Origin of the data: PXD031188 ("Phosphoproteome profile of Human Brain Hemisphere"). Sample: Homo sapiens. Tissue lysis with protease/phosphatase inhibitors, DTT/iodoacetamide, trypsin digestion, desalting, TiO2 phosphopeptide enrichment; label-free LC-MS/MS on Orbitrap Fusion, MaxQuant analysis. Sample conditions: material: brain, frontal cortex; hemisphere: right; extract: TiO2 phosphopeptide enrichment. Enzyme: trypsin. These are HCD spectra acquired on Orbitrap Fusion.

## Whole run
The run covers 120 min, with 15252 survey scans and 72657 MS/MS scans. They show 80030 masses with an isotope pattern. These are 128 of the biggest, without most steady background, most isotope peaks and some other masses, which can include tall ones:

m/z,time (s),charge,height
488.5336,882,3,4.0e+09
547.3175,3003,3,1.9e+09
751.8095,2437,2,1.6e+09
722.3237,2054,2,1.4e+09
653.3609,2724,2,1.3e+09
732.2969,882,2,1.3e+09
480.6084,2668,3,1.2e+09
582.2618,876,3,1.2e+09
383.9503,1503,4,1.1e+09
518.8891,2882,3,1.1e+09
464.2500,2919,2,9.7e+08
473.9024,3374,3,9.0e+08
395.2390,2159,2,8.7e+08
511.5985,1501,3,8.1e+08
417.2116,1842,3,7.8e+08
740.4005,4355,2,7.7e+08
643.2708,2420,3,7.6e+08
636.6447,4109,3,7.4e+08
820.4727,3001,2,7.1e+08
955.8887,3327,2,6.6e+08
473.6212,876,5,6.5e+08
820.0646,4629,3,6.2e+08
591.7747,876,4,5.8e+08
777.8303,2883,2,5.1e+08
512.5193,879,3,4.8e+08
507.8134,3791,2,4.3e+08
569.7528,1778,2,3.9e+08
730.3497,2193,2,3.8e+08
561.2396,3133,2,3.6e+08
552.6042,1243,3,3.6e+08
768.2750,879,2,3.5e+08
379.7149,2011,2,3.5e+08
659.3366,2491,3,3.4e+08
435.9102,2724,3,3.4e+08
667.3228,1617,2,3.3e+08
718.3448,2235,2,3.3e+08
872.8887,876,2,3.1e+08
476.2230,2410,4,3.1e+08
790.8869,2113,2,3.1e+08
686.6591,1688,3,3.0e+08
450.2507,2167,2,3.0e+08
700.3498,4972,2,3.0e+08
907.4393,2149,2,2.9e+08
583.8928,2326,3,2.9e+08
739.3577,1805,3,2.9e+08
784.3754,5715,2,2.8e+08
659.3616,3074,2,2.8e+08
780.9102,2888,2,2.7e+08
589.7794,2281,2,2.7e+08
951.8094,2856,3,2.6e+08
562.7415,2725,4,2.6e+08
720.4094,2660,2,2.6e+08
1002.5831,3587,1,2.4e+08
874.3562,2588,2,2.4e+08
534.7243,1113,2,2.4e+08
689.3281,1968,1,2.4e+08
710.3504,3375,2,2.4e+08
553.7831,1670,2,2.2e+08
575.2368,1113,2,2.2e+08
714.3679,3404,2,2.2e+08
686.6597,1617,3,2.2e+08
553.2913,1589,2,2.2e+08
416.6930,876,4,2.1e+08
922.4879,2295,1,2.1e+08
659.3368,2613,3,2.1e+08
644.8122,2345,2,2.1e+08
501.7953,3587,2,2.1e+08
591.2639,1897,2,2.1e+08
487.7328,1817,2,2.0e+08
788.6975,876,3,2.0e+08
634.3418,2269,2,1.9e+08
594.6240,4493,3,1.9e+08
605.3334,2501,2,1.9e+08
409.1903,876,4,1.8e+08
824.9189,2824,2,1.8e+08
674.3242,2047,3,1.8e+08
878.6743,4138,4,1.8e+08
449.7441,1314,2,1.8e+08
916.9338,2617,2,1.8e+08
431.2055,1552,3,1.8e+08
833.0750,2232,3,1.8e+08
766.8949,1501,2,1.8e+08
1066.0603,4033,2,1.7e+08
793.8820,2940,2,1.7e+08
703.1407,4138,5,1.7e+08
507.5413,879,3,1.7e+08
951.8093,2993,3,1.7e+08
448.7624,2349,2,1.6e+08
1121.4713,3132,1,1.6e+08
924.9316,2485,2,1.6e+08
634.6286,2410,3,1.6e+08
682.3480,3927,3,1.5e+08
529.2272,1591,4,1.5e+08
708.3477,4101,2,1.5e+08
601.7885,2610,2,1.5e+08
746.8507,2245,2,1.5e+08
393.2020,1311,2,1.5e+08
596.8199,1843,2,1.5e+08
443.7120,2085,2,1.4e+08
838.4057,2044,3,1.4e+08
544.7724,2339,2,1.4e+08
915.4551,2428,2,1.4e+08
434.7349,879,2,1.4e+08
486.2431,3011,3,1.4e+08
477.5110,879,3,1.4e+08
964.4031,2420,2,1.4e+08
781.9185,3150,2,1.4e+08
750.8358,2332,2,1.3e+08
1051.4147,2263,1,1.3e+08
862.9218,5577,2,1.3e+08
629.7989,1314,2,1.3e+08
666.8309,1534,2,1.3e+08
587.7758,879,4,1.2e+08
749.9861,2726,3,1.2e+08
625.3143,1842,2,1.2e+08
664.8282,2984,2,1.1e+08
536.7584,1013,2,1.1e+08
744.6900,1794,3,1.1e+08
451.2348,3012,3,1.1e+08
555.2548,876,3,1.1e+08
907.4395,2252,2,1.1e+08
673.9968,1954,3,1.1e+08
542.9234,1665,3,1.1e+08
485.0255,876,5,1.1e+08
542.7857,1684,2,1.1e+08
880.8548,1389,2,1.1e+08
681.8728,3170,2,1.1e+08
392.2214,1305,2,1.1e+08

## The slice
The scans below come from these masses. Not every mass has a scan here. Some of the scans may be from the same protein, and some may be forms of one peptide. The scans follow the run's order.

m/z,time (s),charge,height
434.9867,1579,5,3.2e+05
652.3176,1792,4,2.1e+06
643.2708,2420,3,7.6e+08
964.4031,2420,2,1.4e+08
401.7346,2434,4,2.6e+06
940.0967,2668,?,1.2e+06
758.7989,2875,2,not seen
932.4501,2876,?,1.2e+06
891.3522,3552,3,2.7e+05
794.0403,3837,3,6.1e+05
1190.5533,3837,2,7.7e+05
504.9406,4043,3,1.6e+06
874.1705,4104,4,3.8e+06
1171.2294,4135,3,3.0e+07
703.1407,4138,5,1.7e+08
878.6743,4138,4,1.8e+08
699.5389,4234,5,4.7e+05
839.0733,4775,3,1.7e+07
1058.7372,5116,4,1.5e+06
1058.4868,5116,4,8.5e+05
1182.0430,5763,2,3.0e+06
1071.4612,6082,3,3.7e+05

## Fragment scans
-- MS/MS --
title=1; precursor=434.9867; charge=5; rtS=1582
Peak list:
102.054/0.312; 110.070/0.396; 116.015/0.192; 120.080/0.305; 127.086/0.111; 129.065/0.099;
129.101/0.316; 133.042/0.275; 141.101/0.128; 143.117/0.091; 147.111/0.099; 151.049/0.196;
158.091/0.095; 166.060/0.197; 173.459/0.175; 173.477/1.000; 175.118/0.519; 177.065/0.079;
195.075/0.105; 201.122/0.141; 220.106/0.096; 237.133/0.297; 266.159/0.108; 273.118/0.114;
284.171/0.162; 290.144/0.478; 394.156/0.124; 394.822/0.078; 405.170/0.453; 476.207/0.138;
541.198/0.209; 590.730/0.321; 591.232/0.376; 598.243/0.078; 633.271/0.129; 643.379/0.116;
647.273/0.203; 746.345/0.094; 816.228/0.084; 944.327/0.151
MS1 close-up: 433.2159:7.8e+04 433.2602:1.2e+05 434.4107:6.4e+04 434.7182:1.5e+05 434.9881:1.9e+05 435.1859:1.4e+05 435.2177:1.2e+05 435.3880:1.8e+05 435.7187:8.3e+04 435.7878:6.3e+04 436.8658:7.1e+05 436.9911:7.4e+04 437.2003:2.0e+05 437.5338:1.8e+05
Candidate: VHKEC(+57.02)C(+57.02)H(+57.02)GDLLEC(+57.02)ADDR
Posterior probability: 0.15
Next best: VHK(+57.02)EC(+57.02)C(+57.02)HGDLLEC(+57.02)ADDR (0.10); VHKE(+57.02)C(+57.02)C(+57.02)HGDLLEC(+57.02)ADDR (0.05)
Same sequence; the site is what is uncertain.
Protein: Albumin (ALB, P02769, Bos taurus), a common contaminant, if the peptide is right
Assignments for the first candidate:
| m/z | ion |
|---|---|
| 102.054 | immonium E |
| 110.070 | immonium H |
| 133.042 | immonium C(cam) |
| 158.091 | y1-NH3 |
| 175.118 | y1 |
| 237.133 | b2 |
| 273.118 | y2-NH3 |
| 290.144 | y2 |
| 394.156 | b9+++ |
| 405.170 | y3 |
| 476.207 | y4 |
| 590.730 | b9++ |
| 591.232 | b9++ iso1 |
| 647.273 | b10++ |

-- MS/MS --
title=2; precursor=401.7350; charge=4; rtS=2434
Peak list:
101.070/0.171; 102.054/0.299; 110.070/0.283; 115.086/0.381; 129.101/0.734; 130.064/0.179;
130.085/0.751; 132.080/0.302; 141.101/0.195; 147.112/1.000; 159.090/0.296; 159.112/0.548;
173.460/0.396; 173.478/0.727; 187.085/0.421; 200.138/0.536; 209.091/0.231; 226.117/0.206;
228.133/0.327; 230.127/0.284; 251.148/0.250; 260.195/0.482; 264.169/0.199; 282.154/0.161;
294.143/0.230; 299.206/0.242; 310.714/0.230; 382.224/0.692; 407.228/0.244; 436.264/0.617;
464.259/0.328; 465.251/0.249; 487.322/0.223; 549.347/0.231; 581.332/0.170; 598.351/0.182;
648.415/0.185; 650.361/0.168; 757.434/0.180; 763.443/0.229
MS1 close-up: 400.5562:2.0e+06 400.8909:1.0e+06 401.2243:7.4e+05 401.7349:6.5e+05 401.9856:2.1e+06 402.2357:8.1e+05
Candidate: LK(+57.02)HLVDEPQNLIK
Posterior probability: 0.45
Next best: LKH(+57.02)LVDEPQNLIK (0.25)
Same sequence; the site is what is uncertain.
Protein: Albumin (ALB, P02769, Bos taurus), a common contaminant, if the peptide is right
Assignments for the first candidate:
| m/z | ion |
|---|---|
| 101.070 | immonium Q |
| 102.054 | immonium E |
| 110.070 | immonium H |
| 129.101 | y1-H2O |
| 130.085 | y1-NH3 |
| 141.101 | b2-H2O++ |
| 147.112 | y1 |
| 260.195 | y2 |
| 299.206 | b2 |
| 382.224 | b6++ |
| 436.264 | b3 |
| 487.322 | y4 |
| 549.347 | b4 |
| 598.351 | y5-NH3 |
| 648.415 | b5 |
| 763.443 | b6 |

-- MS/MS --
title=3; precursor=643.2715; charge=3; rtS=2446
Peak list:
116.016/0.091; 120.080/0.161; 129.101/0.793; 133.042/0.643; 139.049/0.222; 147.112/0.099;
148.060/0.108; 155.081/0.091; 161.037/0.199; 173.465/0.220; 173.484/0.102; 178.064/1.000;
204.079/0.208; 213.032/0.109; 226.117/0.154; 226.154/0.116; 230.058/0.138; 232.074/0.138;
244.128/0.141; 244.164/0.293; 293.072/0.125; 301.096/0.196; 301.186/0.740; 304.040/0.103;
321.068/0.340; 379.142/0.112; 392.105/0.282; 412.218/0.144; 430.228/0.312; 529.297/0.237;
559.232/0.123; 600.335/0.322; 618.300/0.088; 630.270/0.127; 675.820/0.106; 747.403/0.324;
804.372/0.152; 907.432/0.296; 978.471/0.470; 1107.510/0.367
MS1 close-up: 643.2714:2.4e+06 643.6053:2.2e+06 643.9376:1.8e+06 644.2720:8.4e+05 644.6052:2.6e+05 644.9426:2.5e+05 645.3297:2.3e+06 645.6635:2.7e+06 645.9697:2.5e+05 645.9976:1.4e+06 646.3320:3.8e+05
Candidate: C(+57.02)C(+57.02)AADDKEAC(+57.02)FAVEGPK
Posterior probability: 0.99
Protein: Albumin (ALB, P02769, Bos taurus), a common contaminant
Assignments:
| m/z | ion |
|---|---|
| 120.080 | immonium F |
| 129.101 | y1-H2O |
| 133.042 | a1 |
| 147.112 | y1 |
| 155.081 | internal GP |
| 204.079 | internal C(+57.02)A-CO |
| 226.154 | y2-H2O |
| 232.074 | internal C(+57.02)A |
| 244.128 | internal DK |
| 244.164 | y2 |
| 293.072 | a2 |
| 301.186 | y3 |
| 321.068 | b2 |
| 379.142 | internal AC(+57.02)F |
| 392.105 | b3 |
| 412.218 | y4-H2O |
| 430.228 | y4 |
| 529.297 | y5 |
| 600.335 | y6 |
| 618.300 | y11++ |
| 675.820 | y12++ |
| 747.403 | y7 |
| 804.372 | y15++ |
| 907.432 | y8 |
| 978.471 | y9 |
| 1107.510 | y10 |

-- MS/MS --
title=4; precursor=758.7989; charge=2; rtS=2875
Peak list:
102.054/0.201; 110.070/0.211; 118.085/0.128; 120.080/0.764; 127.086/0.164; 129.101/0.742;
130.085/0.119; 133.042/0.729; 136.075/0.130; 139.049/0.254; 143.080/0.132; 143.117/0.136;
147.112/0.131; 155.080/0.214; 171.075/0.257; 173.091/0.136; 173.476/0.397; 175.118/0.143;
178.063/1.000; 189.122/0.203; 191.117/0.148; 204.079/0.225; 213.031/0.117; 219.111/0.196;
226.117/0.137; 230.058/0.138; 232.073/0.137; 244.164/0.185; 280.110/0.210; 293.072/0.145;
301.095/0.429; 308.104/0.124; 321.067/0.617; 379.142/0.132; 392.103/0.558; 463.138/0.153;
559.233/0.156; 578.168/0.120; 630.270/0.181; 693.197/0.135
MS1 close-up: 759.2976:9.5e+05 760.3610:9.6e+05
Against scan 3, the neutral mass is about 411.21 Da lighter. Recurring here: scan 3's b2 and b3. Shifted by that mass: that scan's y5 to 118.085 (y1 here), y6 to 189.122 (y2 here).
Candidate: C(+57.02)C(+57.02)AADDKEAC(+57.02)FAV
Posterior probability: 0.99
Protein: Albumin (ALB, P02769, Bos taurus), a common contaminant
Assignments:
| m/z | ion |
|---|---|
| 102.054 | immonium E |
| 118.085 | y1 |
| 120.080 | immonium F |
| 133.042 | a1 |
| 189.122 | y2 |
| 293.072 | a2 |
| 321.067 | b2 |
| 379.142 | internal AC(+57.02)F |
| 392.103 | b3 |
| 463.138 | b4 |
| 578.168 | b5 |
| 693.197 | b6 |

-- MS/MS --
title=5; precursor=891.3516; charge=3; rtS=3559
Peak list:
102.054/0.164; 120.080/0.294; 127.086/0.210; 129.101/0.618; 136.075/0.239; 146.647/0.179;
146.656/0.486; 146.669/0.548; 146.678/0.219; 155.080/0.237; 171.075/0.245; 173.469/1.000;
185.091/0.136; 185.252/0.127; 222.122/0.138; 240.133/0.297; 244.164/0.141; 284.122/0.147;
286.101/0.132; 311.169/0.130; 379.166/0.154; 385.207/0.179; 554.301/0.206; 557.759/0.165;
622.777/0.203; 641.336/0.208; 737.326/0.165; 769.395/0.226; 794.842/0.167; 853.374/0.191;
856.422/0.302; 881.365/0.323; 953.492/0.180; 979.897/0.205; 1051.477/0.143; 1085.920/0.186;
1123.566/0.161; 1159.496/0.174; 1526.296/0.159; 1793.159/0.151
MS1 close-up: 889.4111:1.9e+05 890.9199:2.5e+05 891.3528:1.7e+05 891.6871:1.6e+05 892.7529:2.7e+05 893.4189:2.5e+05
Candidate: (-17.03)-QKFNDS(+79.97)EGDDTEETEDYRQFR
Posterior probability: 0.90
Protein: Bcl-2-associated transcription factor 1 (BCLAF1, Q9NYF8)
Assignments:
| m/z | ion |
|---|---|
| 102.054 | immonium E |
| 120.080 | immonium F |
| 136.075 | immonium Y |
| 222.122 | b2-H2O |
| 240.133 | b2 |
| 385.207 | y5++ |
| 557.759 | y8++ |
| 737.326 | y11++ |
| 794.842 | y12++ |
| 979.897 | y16-H3PO4++ |

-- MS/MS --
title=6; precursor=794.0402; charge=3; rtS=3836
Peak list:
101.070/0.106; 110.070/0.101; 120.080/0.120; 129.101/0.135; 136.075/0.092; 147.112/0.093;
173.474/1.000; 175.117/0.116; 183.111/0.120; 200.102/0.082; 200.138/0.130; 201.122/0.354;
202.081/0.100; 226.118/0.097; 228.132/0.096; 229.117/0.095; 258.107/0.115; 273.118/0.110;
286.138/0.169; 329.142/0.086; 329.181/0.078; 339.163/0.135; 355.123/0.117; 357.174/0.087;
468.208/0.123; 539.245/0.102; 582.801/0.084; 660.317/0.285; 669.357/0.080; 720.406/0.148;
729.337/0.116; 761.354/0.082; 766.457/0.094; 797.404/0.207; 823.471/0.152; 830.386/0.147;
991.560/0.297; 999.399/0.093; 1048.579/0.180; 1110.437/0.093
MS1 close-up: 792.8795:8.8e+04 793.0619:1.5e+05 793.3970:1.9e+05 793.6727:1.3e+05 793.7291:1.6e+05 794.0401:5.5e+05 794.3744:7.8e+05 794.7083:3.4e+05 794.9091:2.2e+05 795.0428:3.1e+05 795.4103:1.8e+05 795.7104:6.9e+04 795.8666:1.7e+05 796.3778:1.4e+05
Candidate: QVQEAIAGISNAAQATS(+79.97)PTDEAK
Posterior probability: 0.90
Protein: Catenin alpha-2 (CTNNA2, P26232)
Assignments:
| m/z | ion |
|---|---|
| 101.070 | a1 |
| 129.101 | y1-H2O |
| 147.112 | y1 |
| 200.138 | a2 |
| 201.122 | y2-NH3 |
| 228.132 | b2 |
| 273.118 | internal SNA |
| 329.142 | internal QEA |
| 329.181 | y3-H2O |
| 339.163 | b3-NH3 |
| 357.174 | internal VQE |
| 468.208 | b4-NH3 |
| 539.245 | b5-NH3 |
| 660.317 | y6 |
| 669.357 | b6 |
| 729.337 | y7-H3PO4 |
| 797.404 | b8 |
| 830.386 | y8-H3PO4 |
| 999.399 | y9 |
| 1110.437 | y10-NH3 |

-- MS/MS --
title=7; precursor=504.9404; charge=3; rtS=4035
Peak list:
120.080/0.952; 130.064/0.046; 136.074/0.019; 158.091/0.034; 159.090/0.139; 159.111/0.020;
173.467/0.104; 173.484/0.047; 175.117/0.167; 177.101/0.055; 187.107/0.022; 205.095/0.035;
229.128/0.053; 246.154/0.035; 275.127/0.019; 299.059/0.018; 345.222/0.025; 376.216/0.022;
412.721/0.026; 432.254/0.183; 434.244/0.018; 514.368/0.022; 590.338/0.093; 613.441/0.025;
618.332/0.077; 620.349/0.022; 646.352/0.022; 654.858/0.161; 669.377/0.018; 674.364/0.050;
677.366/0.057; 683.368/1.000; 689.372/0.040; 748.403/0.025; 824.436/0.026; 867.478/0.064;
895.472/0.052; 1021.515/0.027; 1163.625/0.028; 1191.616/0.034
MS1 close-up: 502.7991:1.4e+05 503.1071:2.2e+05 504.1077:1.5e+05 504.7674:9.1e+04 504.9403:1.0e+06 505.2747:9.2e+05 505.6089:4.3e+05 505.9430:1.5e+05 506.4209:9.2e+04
Candidate: FGERALKAWSVAR plus a sodium ion in place of a proton (+21.982 Da), site not determined
Posterior probability: 0.90
Protein: Albumin (ALB, P02769, Bos taurus), a common contaminant
Assignments:
| m/z | ion |
|---|---|
| 120.080 | immonium F |
| 158.091 | y1-NH3 |
| 159.090 | immonium W |
| 159.111 | internal SV-CO |
| 175.117 | y1 |
| 177.101 | a2 |
| 187.107 | internal SV |
| 205.095 | b2 |
| 229.128 | y2-NH3 |
| 246.154 | y2 |
| 345.222 | y3 |
| 412.721 | b7++ |
| 432.254 | y4 |
| 618.332 | y5 |
| 654.858 | y11++ |
| 674.364 | y12-H2O++ |
| 683.368 | y12++ |
| 689.372 | y6 |
| 824.436 | b7 |
| 867.478 | a8 |
| 895.472 | b8 |

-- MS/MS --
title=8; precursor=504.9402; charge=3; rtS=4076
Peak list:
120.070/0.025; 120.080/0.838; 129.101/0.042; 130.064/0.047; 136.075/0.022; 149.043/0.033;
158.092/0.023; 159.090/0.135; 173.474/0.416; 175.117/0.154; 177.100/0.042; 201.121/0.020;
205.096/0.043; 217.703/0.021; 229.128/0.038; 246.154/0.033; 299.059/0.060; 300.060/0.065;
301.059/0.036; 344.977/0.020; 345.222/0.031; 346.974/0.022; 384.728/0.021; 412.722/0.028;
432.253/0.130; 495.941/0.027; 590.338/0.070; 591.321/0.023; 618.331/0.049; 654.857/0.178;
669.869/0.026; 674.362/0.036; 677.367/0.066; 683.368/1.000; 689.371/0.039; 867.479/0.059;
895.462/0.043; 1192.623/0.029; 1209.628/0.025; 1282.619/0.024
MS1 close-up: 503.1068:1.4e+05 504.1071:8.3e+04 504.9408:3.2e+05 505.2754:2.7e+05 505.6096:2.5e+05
The same precursor as scan 7. The peaks in common include scan 7's y1, y2, y3, y4, y5, y6, y11++ and y12++.
Candidate: FGERALKAWSVAR + a sodium ion in place of a proton (+21.982 Da) (site open)
Posterior probability: 0.90
Protein: Albumin (ALB, P02769, Bos taurus), a common contaminant
Assignments:
| m/z | ion |
|---|---|
| 120.080 | immonium F |
| 158.092 | y1-NH3 |
| 159.090 | immonium W |
| 175.117 | y1 |
| 177.100 | a2 |
| 205.096 | b2 |
| 229.128 | y2-NH3 |
| 246.154 | y2 |
| 345.222 | y3 |
| 412.722 | b7++ |
| 432.253 | y4 |
| 618.331 | y5 |
| 654.857 | y11++ |
| 674.362 | y12-H2O++ |
| 683.368 | y12++ |
| 689.371 | y6 |
| 867.479 | a8 |
| 895.462 | b8 |

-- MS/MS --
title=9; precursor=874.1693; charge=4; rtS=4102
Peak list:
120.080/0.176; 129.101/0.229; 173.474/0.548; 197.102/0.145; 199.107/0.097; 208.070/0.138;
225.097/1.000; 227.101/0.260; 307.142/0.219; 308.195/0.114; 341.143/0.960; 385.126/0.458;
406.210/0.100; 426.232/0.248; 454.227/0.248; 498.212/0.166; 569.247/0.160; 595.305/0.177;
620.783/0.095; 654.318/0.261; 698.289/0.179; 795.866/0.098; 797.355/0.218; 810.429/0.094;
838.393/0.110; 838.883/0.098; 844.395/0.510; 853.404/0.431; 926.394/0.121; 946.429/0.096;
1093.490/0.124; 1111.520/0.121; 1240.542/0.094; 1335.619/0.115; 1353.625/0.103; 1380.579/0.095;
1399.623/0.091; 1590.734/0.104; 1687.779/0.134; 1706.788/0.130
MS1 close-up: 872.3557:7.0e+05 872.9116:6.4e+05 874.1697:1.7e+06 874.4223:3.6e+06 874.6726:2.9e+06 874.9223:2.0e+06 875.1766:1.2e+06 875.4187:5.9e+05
Candidate: SHC(+57.02)IAEVEKDAIPENLPPLTADFAED(-18.01)KDVC(+57.02)K
Posterior probability: 0.20
Next best: SHC(+57.02)IAEVEKDAIPENLPPLTADFAEDKD(-18.01)VC(+57.02)K (0.20)
Same sequence; the site is what is uncertain.
Protein: Albumin (ALB, P02769, Bos taurus), a common contaminant, if the peptide is right
Assignments for the first candidate:
| m/z | ion |
|---|---|
| 120.080 | immonium F |
| 129.101 | y1-H2O |
| 197.102 | a2 |
| 199.107 | internal PE-CO |
| 225.097 | b2 |
| 227.101 | internal PE |
| 307.142 | y2 |
| 308.195 | internal LPP |
| 341.143 | internal PEN |
| 385.126 | b3 |
| 406.210 | y3 |
| 454.227 | internal IPEN |
| 498.212 | b4 |
| 569.247 | b5 |
| 595.305 | internal PPLTAD |
| 620.783 | b11++ |
| 698.289 | b6 |
| 795.866 | y14++ |
| 797.355 | b7 |
| 838.393 | b15-H2O++ |
| 838.883 | b15-NH3++ |
| 844.395 | y15++ |
| 926.394 | b8 |
| 946.429 | y8 |
| 1093.490 | y9 |
| 1240.542 | b11 |
| 1335.619 | b12-H2O |
| 1353.625 | b12 |
| 1380.579 | y12 |
| 1590.734 | y14 |
| 1687.779 | y15 |

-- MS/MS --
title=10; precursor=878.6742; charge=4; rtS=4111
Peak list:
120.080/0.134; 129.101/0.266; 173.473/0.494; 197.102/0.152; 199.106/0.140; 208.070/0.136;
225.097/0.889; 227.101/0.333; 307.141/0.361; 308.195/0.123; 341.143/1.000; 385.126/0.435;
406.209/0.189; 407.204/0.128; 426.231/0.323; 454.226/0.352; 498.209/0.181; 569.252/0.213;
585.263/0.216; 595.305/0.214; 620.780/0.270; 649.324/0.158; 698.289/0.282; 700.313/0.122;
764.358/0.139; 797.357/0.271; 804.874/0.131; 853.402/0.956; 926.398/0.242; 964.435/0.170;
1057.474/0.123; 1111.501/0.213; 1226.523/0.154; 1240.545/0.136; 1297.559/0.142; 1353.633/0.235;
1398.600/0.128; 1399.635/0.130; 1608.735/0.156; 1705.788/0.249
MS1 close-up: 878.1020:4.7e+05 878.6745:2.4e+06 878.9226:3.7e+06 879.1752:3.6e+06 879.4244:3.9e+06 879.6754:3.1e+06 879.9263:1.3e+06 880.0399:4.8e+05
Candidate: SHC(+57.02)IAEVEKDAIPENLPPLTADFAEDKDVC(+57.02)K
Posterior probability: 0.99
Protein: Albumin (ALB, P02769, Bos taurus), a common contaminant
Assignments:
| m/z | ion |
|---|---|
| 120.080 | immonium F |
| 129.101 | y1-H2O |
| 197.102 | a2 |
| 199.106 | internal PE-CO |
| 225.097 | b2 |
| 227.101 | internal PE |
| 307.141 | y2 |
| 308.195 | internal LPP |
| 341.143 | internal PEN |
| 385.126 | b3 |
| 406.209 | y3 |
| 454.226 | internal IPEN |
| 498.209 | b4 |
| 569.252 | b5 |
| 585.263 | b10++ |
| 595.305 | internal PPLTAD |
| 620.780 | b11++ |
| 649.324 | y5 |
| 698.289 | b6 |
| 764.358 | y6 |
| 797.357 | b7 |
| 804.874 | y14++ |
| 853.402 | y15++ |
| 926.398 | b8 |
| 964.435 | y8 |
| 1111.501 | y9 |
| 1226.523 | y10 |
| 1240.545 | b11 |
| 1297.559 | y11 |
| 1353.633 | b12 |
| 1398.600 | y12 |
| 1608.735 | y14 |
| 1705.788 | y15 |

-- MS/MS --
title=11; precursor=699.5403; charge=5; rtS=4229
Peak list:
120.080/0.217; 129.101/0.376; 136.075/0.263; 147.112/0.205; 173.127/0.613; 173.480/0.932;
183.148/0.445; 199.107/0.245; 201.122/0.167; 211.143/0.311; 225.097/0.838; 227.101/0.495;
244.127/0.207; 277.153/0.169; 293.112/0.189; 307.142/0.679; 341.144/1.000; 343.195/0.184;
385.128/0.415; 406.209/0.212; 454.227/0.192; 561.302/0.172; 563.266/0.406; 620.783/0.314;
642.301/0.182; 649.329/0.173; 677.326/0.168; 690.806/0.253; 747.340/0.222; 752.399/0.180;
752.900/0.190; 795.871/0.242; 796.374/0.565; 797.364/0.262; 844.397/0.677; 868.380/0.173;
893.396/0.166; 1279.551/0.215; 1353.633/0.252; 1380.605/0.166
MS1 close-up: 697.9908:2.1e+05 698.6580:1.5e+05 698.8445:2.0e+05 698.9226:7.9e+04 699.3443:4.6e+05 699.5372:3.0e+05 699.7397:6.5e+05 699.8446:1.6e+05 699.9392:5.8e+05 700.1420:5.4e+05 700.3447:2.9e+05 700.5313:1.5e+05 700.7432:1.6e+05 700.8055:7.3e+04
Compared with scan 10, the neutral mass is about 18.00 Da lighter. Recurring here: that scan's b2, b3, b7, b11++, b12, y2, y3 and y5. Shifted by that mass, divided by the ion's charge: scan 10's y11 to 1279.551, y12 to 1380.605, y14++ to 795.871, y15++ to 844.397.
Candidate: SHC(+57.02)IAEVEKDAIPENLPPLTAD(-18.01)FAEDKDVC(+57.02)K
Posterior probability: 0.80
Protein: Albumin (ALB, P02769, Bos taurus), a common contaminant, if the peptide is right
Assignments:
| m/z | ion |
|---|---|
| 120.080 | immonium F |
| 129.101 | y1-H2O |
| 147.112 | y1 |
| 183.148 | internal IP-CO |
| 199.107 | internal PE-CO |
| 211.143 | internal IP |
| 225.097 | b2 |
| 227.101 | internal PE |
| 244.127 | internal KD |
| 307.142 | y2 |
| 341.144 | internal PEN |
| 343.195 | internal KDV |
| 385.128 | b3 |
| 406.209 | y3 |
| 454.227 | internal IPEN |
| 563.266 | y15+++ |
| 620.783 | b11++ |
| 649.329 | y5 |
| 677.326 | b12++ |
| 690.806 | y12++ |
| 747.340 | y13++ |
| 795.871 | y14++ |
| 797.364 | b7 |
| 844.397 | y15++ |
| 893.396 | y7 |
| 1279.551 | y11 |
| 1353.633 | b12 |
| 1380.605 | y12 |

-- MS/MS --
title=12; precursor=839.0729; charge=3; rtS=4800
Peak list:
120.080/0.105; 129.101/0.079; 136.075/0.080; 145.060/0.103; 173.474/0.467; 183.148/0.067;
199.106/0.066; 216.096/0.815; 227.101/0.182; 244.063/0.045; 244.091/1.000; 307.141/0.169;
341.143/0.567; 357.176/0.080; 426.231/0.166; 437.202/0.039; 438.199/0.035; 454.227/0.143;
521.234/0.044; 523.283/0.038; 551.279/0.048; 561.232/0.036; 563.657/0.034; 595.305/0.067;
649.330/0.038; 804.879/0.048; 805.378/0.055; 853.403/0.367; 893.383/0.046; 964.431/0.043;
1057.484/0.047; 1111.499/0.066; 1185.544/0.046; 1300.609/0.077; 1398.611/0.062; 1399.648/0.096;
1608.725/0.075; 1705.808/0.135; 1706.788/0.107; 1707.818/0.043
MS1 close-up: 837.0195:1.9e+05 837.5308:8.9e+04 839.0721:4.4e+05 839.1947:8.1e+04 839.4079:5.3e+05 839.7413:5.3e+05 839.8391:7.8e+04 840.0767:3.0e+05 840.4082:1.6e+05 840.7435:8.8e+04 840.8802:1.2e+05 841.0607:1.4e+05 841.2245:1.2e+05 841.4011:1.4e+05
Compared with scan 10, the neutral mass is about 996.47 Da lighter. The peaks in common include that scan's y2, y5, y8, y9, y12, y14++, y15 and y15++.
Candidate: D(+57.02)AIPENLPPLTADFAEDKDVC(+57.02)K
Posterior probability: 0.70
Protein: Albumin (ALB, P02769, Bos taurus), a common contaminant, if the peptide is right
Assignments:
| m/z | ion |
|---|---|
| 120.080 | immonium F |
| 129.101 | y1-H2O |
| 145.060 | a1 |
| 199.106 | internal PE-CO |
| 216.096 | a2 |
| 227.101 | internal PE |
| 244.091 | b2 |
| 307.141 | y2 |
| 341.143 | internal PEN |
| 357.176 | b3 |
| 426.231 | a4 |
| 438.199 | y7-H2O++ |
| 454.227 | b4 |
| 521.234 | y4 |
| 551.279 | internal PENLP |
| 595.305 | internal PPLTAD |
| 649.330 | y5 |
| 804.879 | y14++ |
| 805.378 | y14++ iso1 |
| 853.403 | y15++ |
| 964.431 | y8 |
| 1111.499 | y9 |
| 1398.611 | y12 |
| 1705.808 | y15 |

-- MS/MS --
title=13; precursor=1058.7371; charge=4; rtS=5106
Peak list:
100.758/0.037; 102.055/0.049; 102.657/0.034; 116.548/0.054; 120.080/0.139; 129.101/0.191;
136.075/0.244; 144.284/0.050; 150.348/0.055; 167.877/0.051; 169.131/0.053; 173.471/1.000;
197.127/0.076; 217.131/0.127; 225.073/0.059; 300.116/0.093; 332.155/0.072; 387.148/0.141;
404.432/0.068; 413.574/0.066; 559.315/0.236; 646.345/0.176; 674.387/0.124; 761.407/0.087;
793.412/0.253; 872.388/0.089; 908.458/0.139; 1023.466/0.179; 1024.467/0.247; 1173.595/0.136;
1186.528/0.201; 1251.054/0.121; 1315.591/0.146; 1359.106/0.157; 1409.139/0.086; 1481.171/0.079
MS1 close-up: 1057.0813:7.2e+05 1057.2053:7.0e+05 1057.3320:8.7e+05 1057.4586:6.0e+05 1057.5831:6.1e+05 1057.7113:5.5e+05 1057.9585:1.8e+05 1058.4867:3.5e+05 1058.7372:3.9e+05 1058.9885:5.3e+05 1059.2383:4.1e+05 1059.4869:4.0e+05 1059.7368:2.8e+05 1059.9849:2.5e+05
Candidate: VKEFGISPSDIPFSQGSGSRPDLS(+79.97)PSYEYDDFSPSVTR via the M+1 peak
Posterior probability: 0.55
Next best: VKEFGISPSDIPFSQGS(+79.97)GSRPDLSPSYEYDDFSPSVTR via the M+1 peak (0.10); VKEFGISPSDIPFSQGSGS(+79.97)RPDLSPSYEYDDFSPSVTR via the M+1 peak (0.10); VKEFGISPSDIPFSQGSGSRPDLSPS(+79.97)YEYDDFSPSVTR via the M+1 peak (0.10)
Same sequence; the site is what is uncertain.
Protein: Isoform 4 of Kinesin-like protein KIF2A (KIF2A, O00139-4)
Assignments for the first candidate:
| m/z | ion |
|---|---|
| 102.055 | immonium E |
| 120.080 | immonium F |
| 136.075 | immonium Y |
| 300.116 | internal PSD |
| 332.155 | internal PFS |
| 387.148 | internal SPSD |
| 559.315 | y5 |
| 646.345 | y6 |
| 674.387 | b6 |
| 761.407 | b7 |
| 793.412 | y7 |
| 908.458 | y8 |
| 1023.466 | y9 |
| 1024.467 | y9 iso1 |
| 1173.595 | b11 |
| 1186.528 | y10 |
| 1251.054 | y23-H3PO4++ |
| 1315.591 | y11 |

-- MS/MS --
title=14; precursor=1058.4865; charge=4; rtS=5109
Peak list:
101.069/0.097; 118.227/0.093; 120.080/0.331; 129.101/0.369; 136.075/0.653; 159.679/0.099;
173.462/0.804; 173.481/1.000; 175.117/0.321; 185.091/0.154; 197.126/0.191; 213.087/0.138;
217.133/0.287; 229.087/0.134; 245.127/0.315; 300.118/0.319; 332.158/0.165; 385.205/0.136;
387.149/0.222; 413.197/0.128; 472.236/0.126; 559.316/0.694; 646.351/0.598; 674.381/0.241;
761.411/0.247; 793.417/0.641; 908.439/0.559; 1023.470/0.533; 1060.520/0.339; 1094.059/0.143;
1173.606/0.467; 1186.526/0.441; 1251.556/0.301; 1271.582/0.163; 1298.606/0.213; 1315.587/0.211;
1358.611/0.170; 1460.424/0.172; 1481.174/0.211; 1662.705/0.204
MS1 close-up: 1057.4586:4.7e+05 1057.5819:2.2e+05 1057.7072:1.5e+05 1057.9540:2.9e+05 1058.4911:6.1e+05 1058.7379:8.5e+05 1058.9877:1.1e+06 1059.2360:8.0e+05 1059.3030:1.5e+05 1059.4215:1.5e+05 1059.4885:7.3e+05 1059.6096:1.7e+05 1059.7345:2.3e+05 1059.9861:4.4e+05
Candidate: VKEFGISPSDIPFSQGSGSRPDLS(+79.97)PSYEYDDFSPSVTR
Posterior probability: 0.50
Next best: VKEFGISPSDIPFSQGS(+79.97)GSRPDLSPSYEYDDFSPSVTR (0.10); VKEFGISPSDIPFS(+79.97)QGSGSRPDLSPSYEYDDFSPSVTR (0.10); VKEFGISPSDIPFSQGSGS(+79.97)RPDLSPSYEYDDFSPSVTR (0.10)
Same sequence; the site is what is uncertain.
Protein: Isoform 4 of Kinesin-like protein KIF2A (KIF2A, O00139-4)
Assignments for the first candidate:
| m/z | ion |
|---|---|
| 101.069 | immonium Q |
| 120.080 | immonium F |
| 136.075 | immonium Y |
| 175.117 | y1 |
| 185.091 | internal SP |
| 213.087 | internal PD |
| 217.133 | internal PF-CO |
| 245.127 | internal PF |
| 300.118 | internal PSD |
| 332.158 | internal PFS |
| 385.205 | internal ISPS |
| 387.149 | internal SPSD |
| 413.197 | internal PSDI |
| 559.316 | y5 |
| 646.351 | y6 |
| 674.381 | b6 |
| 761.411 | b7 |
| 793.417 | y7 |
| 908.439 | y8 |
| 1023.470 | y9 |
| 1060.520 | b10 |
| 1173.606 | b11 |
| 1186.526 | y10 |
| 1358.611 | y25-H3PO4++ |
| 1662.705 | y14 |

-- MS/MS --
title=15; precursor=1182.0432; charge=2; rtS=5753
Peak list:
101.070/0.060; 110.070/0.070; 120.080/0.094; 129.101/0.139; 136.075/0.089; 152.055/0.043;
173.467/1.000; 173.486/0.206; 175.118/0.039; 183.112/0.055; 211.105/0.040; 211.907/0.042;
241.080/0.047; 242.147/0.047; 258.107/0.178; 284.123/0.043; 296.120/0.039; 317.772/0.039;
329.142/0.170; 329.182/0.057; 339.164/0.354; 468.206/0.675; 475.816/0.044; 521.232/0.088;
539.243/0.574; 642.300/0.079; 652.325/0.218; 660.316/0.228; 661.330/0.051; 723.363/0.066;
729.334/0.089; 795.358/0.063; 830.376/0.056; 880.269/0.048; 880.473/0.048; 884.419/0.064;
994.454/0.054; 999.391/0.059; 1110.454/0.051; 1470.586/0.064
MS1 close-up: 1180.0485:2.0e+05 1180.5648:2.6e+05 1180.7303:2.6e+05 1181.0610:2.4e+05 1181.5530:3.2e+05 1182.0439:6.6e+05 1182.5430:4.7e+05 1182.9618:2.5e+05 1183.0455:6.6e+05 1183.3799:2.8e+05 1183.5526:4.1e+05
Against scan 6, this peptide measures about 17.03 Da lighter. Shared peaks include that scan's y6 and y9. Moved by the same mass: scan 6's b2 to 211.105, b6 to 652.325.
Candidate: (-17.03)-QVQEAIAGISNAAQATS(+79.97)PTDEAK
Posterior probability: 0.98
Protein: Catenin alpha-2 (CTNNA2, P26232)
Assignments:
| m/z | ion |
|---|---|
| 101.070 | immonium Q |
| 129.101 | y1-H2O |
| 183.112 | a2 |
| 211.105 | b2 |
| 242.147 | internal IAG |
| 258.107 | internal QE |
| 329.142 | internal QEA |
| 329.182 | y3-H2O |
| 339.164 | b3 |
| 468.206 | b4 |
| 521.232 | b5-H2O |
| 539.243 | b5 |
| 642.300 | y6-H2O |
| 652.325 | b6 |
| 660.316 | y6 |
| 723.363 | b7 |
| 729.334 | y7-H3PO4 |
| 830.376 | y8-H3PO4 |
| 999.391 | y9 |
| 1470.586 | y14 |

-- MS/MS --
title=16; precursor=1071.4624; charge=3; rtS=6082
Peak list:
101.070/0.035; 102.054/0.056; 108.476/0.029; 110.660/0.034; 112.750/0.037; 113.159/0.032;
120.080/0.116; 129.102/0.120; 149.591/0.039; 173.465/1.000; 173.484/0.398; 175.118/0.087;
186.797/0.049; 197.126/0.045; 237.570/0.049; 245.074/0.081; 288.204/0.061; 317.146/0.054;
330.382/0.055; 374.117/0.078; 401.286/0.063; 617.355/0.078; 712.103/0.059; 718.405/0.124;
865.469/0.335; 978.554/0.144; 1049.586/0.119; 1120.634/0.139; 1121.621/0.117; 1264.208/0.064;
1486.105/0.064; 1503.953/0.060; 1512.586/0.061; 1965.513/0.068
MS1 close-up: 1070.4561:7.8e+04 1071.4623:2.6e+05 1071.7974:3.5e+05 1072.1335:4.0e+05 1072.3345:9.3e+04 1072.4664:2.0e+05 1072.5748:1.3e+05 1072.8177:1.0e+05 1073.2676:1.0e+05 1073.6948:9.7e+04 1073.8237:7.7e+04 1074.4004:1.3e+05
Candidate: VYQTS(+79.97)PTDEDEEDEESSAAALFTSELLR
Posterior probability: 0.45
Next best: VYQTSPTDEDEEDEES(+79.97)SAAALFTSELLR (0.15); VYQTSPTDEDEEDEESS(+79.97)AAALFTSELLR (0.10); VY(+79.97)QTSPTDEDEEDEESSAAALFTSELLR (0.10)
Same sequence; the site is what is uncertain.
Protein: TRAF2 and NCK-interacting protein kinase (TNIK, Q9UKE5), if the peptide is right
Assignments for the first candidate:
| m/z | ion |
|---|---|
| 101.070 | immonium Q |
| 102.054 | immonium E |
| 120.080 | immonium F |
| 175.118 | y1 |
| 288.204 | y2 |
| 317.146 | internal SSAA |
| 374.117 | internal EDE |
| 401.286 | y3 |
| 617.355 | y5 |
| 718.405 | y6 |
| 865.469 | y7 |
| 978.554 | y8 |
| 1049.586 | y9 |
| 1120.634 | y10 |

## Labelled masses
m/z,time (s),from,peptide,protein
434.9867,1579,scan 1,VHKEC(+57.02)C(+57.02)H(+57.02)GDLLEC(+57.02)ADDR (only a guess),"ALB of Bos taurus, a contaminant, if the peptide is right"
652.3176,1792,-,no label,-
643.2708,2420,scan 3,C(+57.02)C(+57.02)AADDKEAC(+57.02)FAVEGPK,"ALB of Bos taurus, a contaminant"
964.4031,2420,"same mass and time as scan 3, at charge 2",C(+57.02)C(+57.02)AADDKEAC(+57.02)FAVEGPK,"ALB of Bos taurus, a contaminant"
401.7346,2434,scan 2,LK(+57.02)HLVDEPQNLIK (only a guess),"ALB of Bos taurus, a contaminant, if the peptide is right"
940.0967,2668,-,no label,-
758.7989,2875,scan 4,C(+57.02)C(+57.02)AADDKEAC(+57.02)FAV,"ALB of Bos taurus, a contaminant"
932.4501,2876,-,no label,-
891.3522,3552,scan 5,(-17.03)-QKFNDS(+79.97)EGDDTEETEDYRQFR,BCLAF1
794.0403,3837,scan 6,QVQEAIAGISNAAQATS(+79.97)PTDEAK,CTNNA2
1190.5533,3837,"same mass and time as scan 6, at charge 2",QVQEAIAGISNAAQATS(+79.97)PTDEAK,CTNNA2
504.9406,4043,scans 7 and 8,FGERALKAWSVAR with a sodium ion in place of a proton (+21.982 Da); the site is not settled,"ALB of Bos taurus, a contaminant"
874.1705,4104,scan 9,SHC(+57.02)IAEVEKDAIPENLPPLTADFAED(-18.01)KDVC(+57.02)K (only a guess),"ALB of Bos taurus, a contaminant, if the peptide is right"
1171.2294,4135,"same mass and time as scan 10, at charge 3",SHC(+57.02)IAEVEKDAIPENLPPLTADFAEDKDVC(+57.02)K,"ALB of Bos taurus, a contaminant"
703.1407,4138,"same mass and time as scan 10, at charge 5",SHC(+57.02)IAEVEKDAIPENLPPLTADFAEDKDVC(+57.02)K,"ALB of Bos taurus, a contaminant"
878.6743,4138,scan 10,SHC(+57.02)IAEVEKDAIPENLPPLTADFAEDKDVC(+57.02)K,"ALB of Bos taurus, a contaminant"
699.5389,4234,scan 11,SHC(+57.02)IAEVEKDAIPENLPPLTAD(-18.01)FAEDKDVC(+57.02)K (uncertain),"ALB of Bos taurus, a contaminant, if the peptide is right"
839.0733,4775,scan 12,D(+57.02)AIPENLPPLTADFAEDKDVC(+57.02)K (uncertain),"ALB of Bos taurus, a contaminant, if the peptide is right"
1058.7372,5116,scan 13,VKEFGISPSDIPFSQGSGSRPDLS(+79.97)PSYEYDDFSPSVTR via the M+1 peak (site uncertain),KIF2A
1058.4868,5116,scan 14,VKEFGISPSDIPFSQGSGSRPDLS(+79.97)PSYEYDDFSPSVTR (site uncertain),KIF2A
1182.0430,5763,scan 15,(-17.03)-QVQEAIAGISNAAQATS(+79.97)PTDEAK,CTNNA2
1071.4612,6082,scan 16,VYQTS(+79.97)PTDEDEEDEESSAAALFTSELLR (only a guess),"TNIK, if the peptide is right"

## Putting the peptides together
- Scans 3, 4, 7, 8 and 10: 4 peptides of Albumin (ALB, P02769, Bos taurus), a common contaminant. These scans cover residues 229-241, 310-340 and 581-597 of its 607 residues. Scans 1, 2, 9, 11 and 12 may belong here too.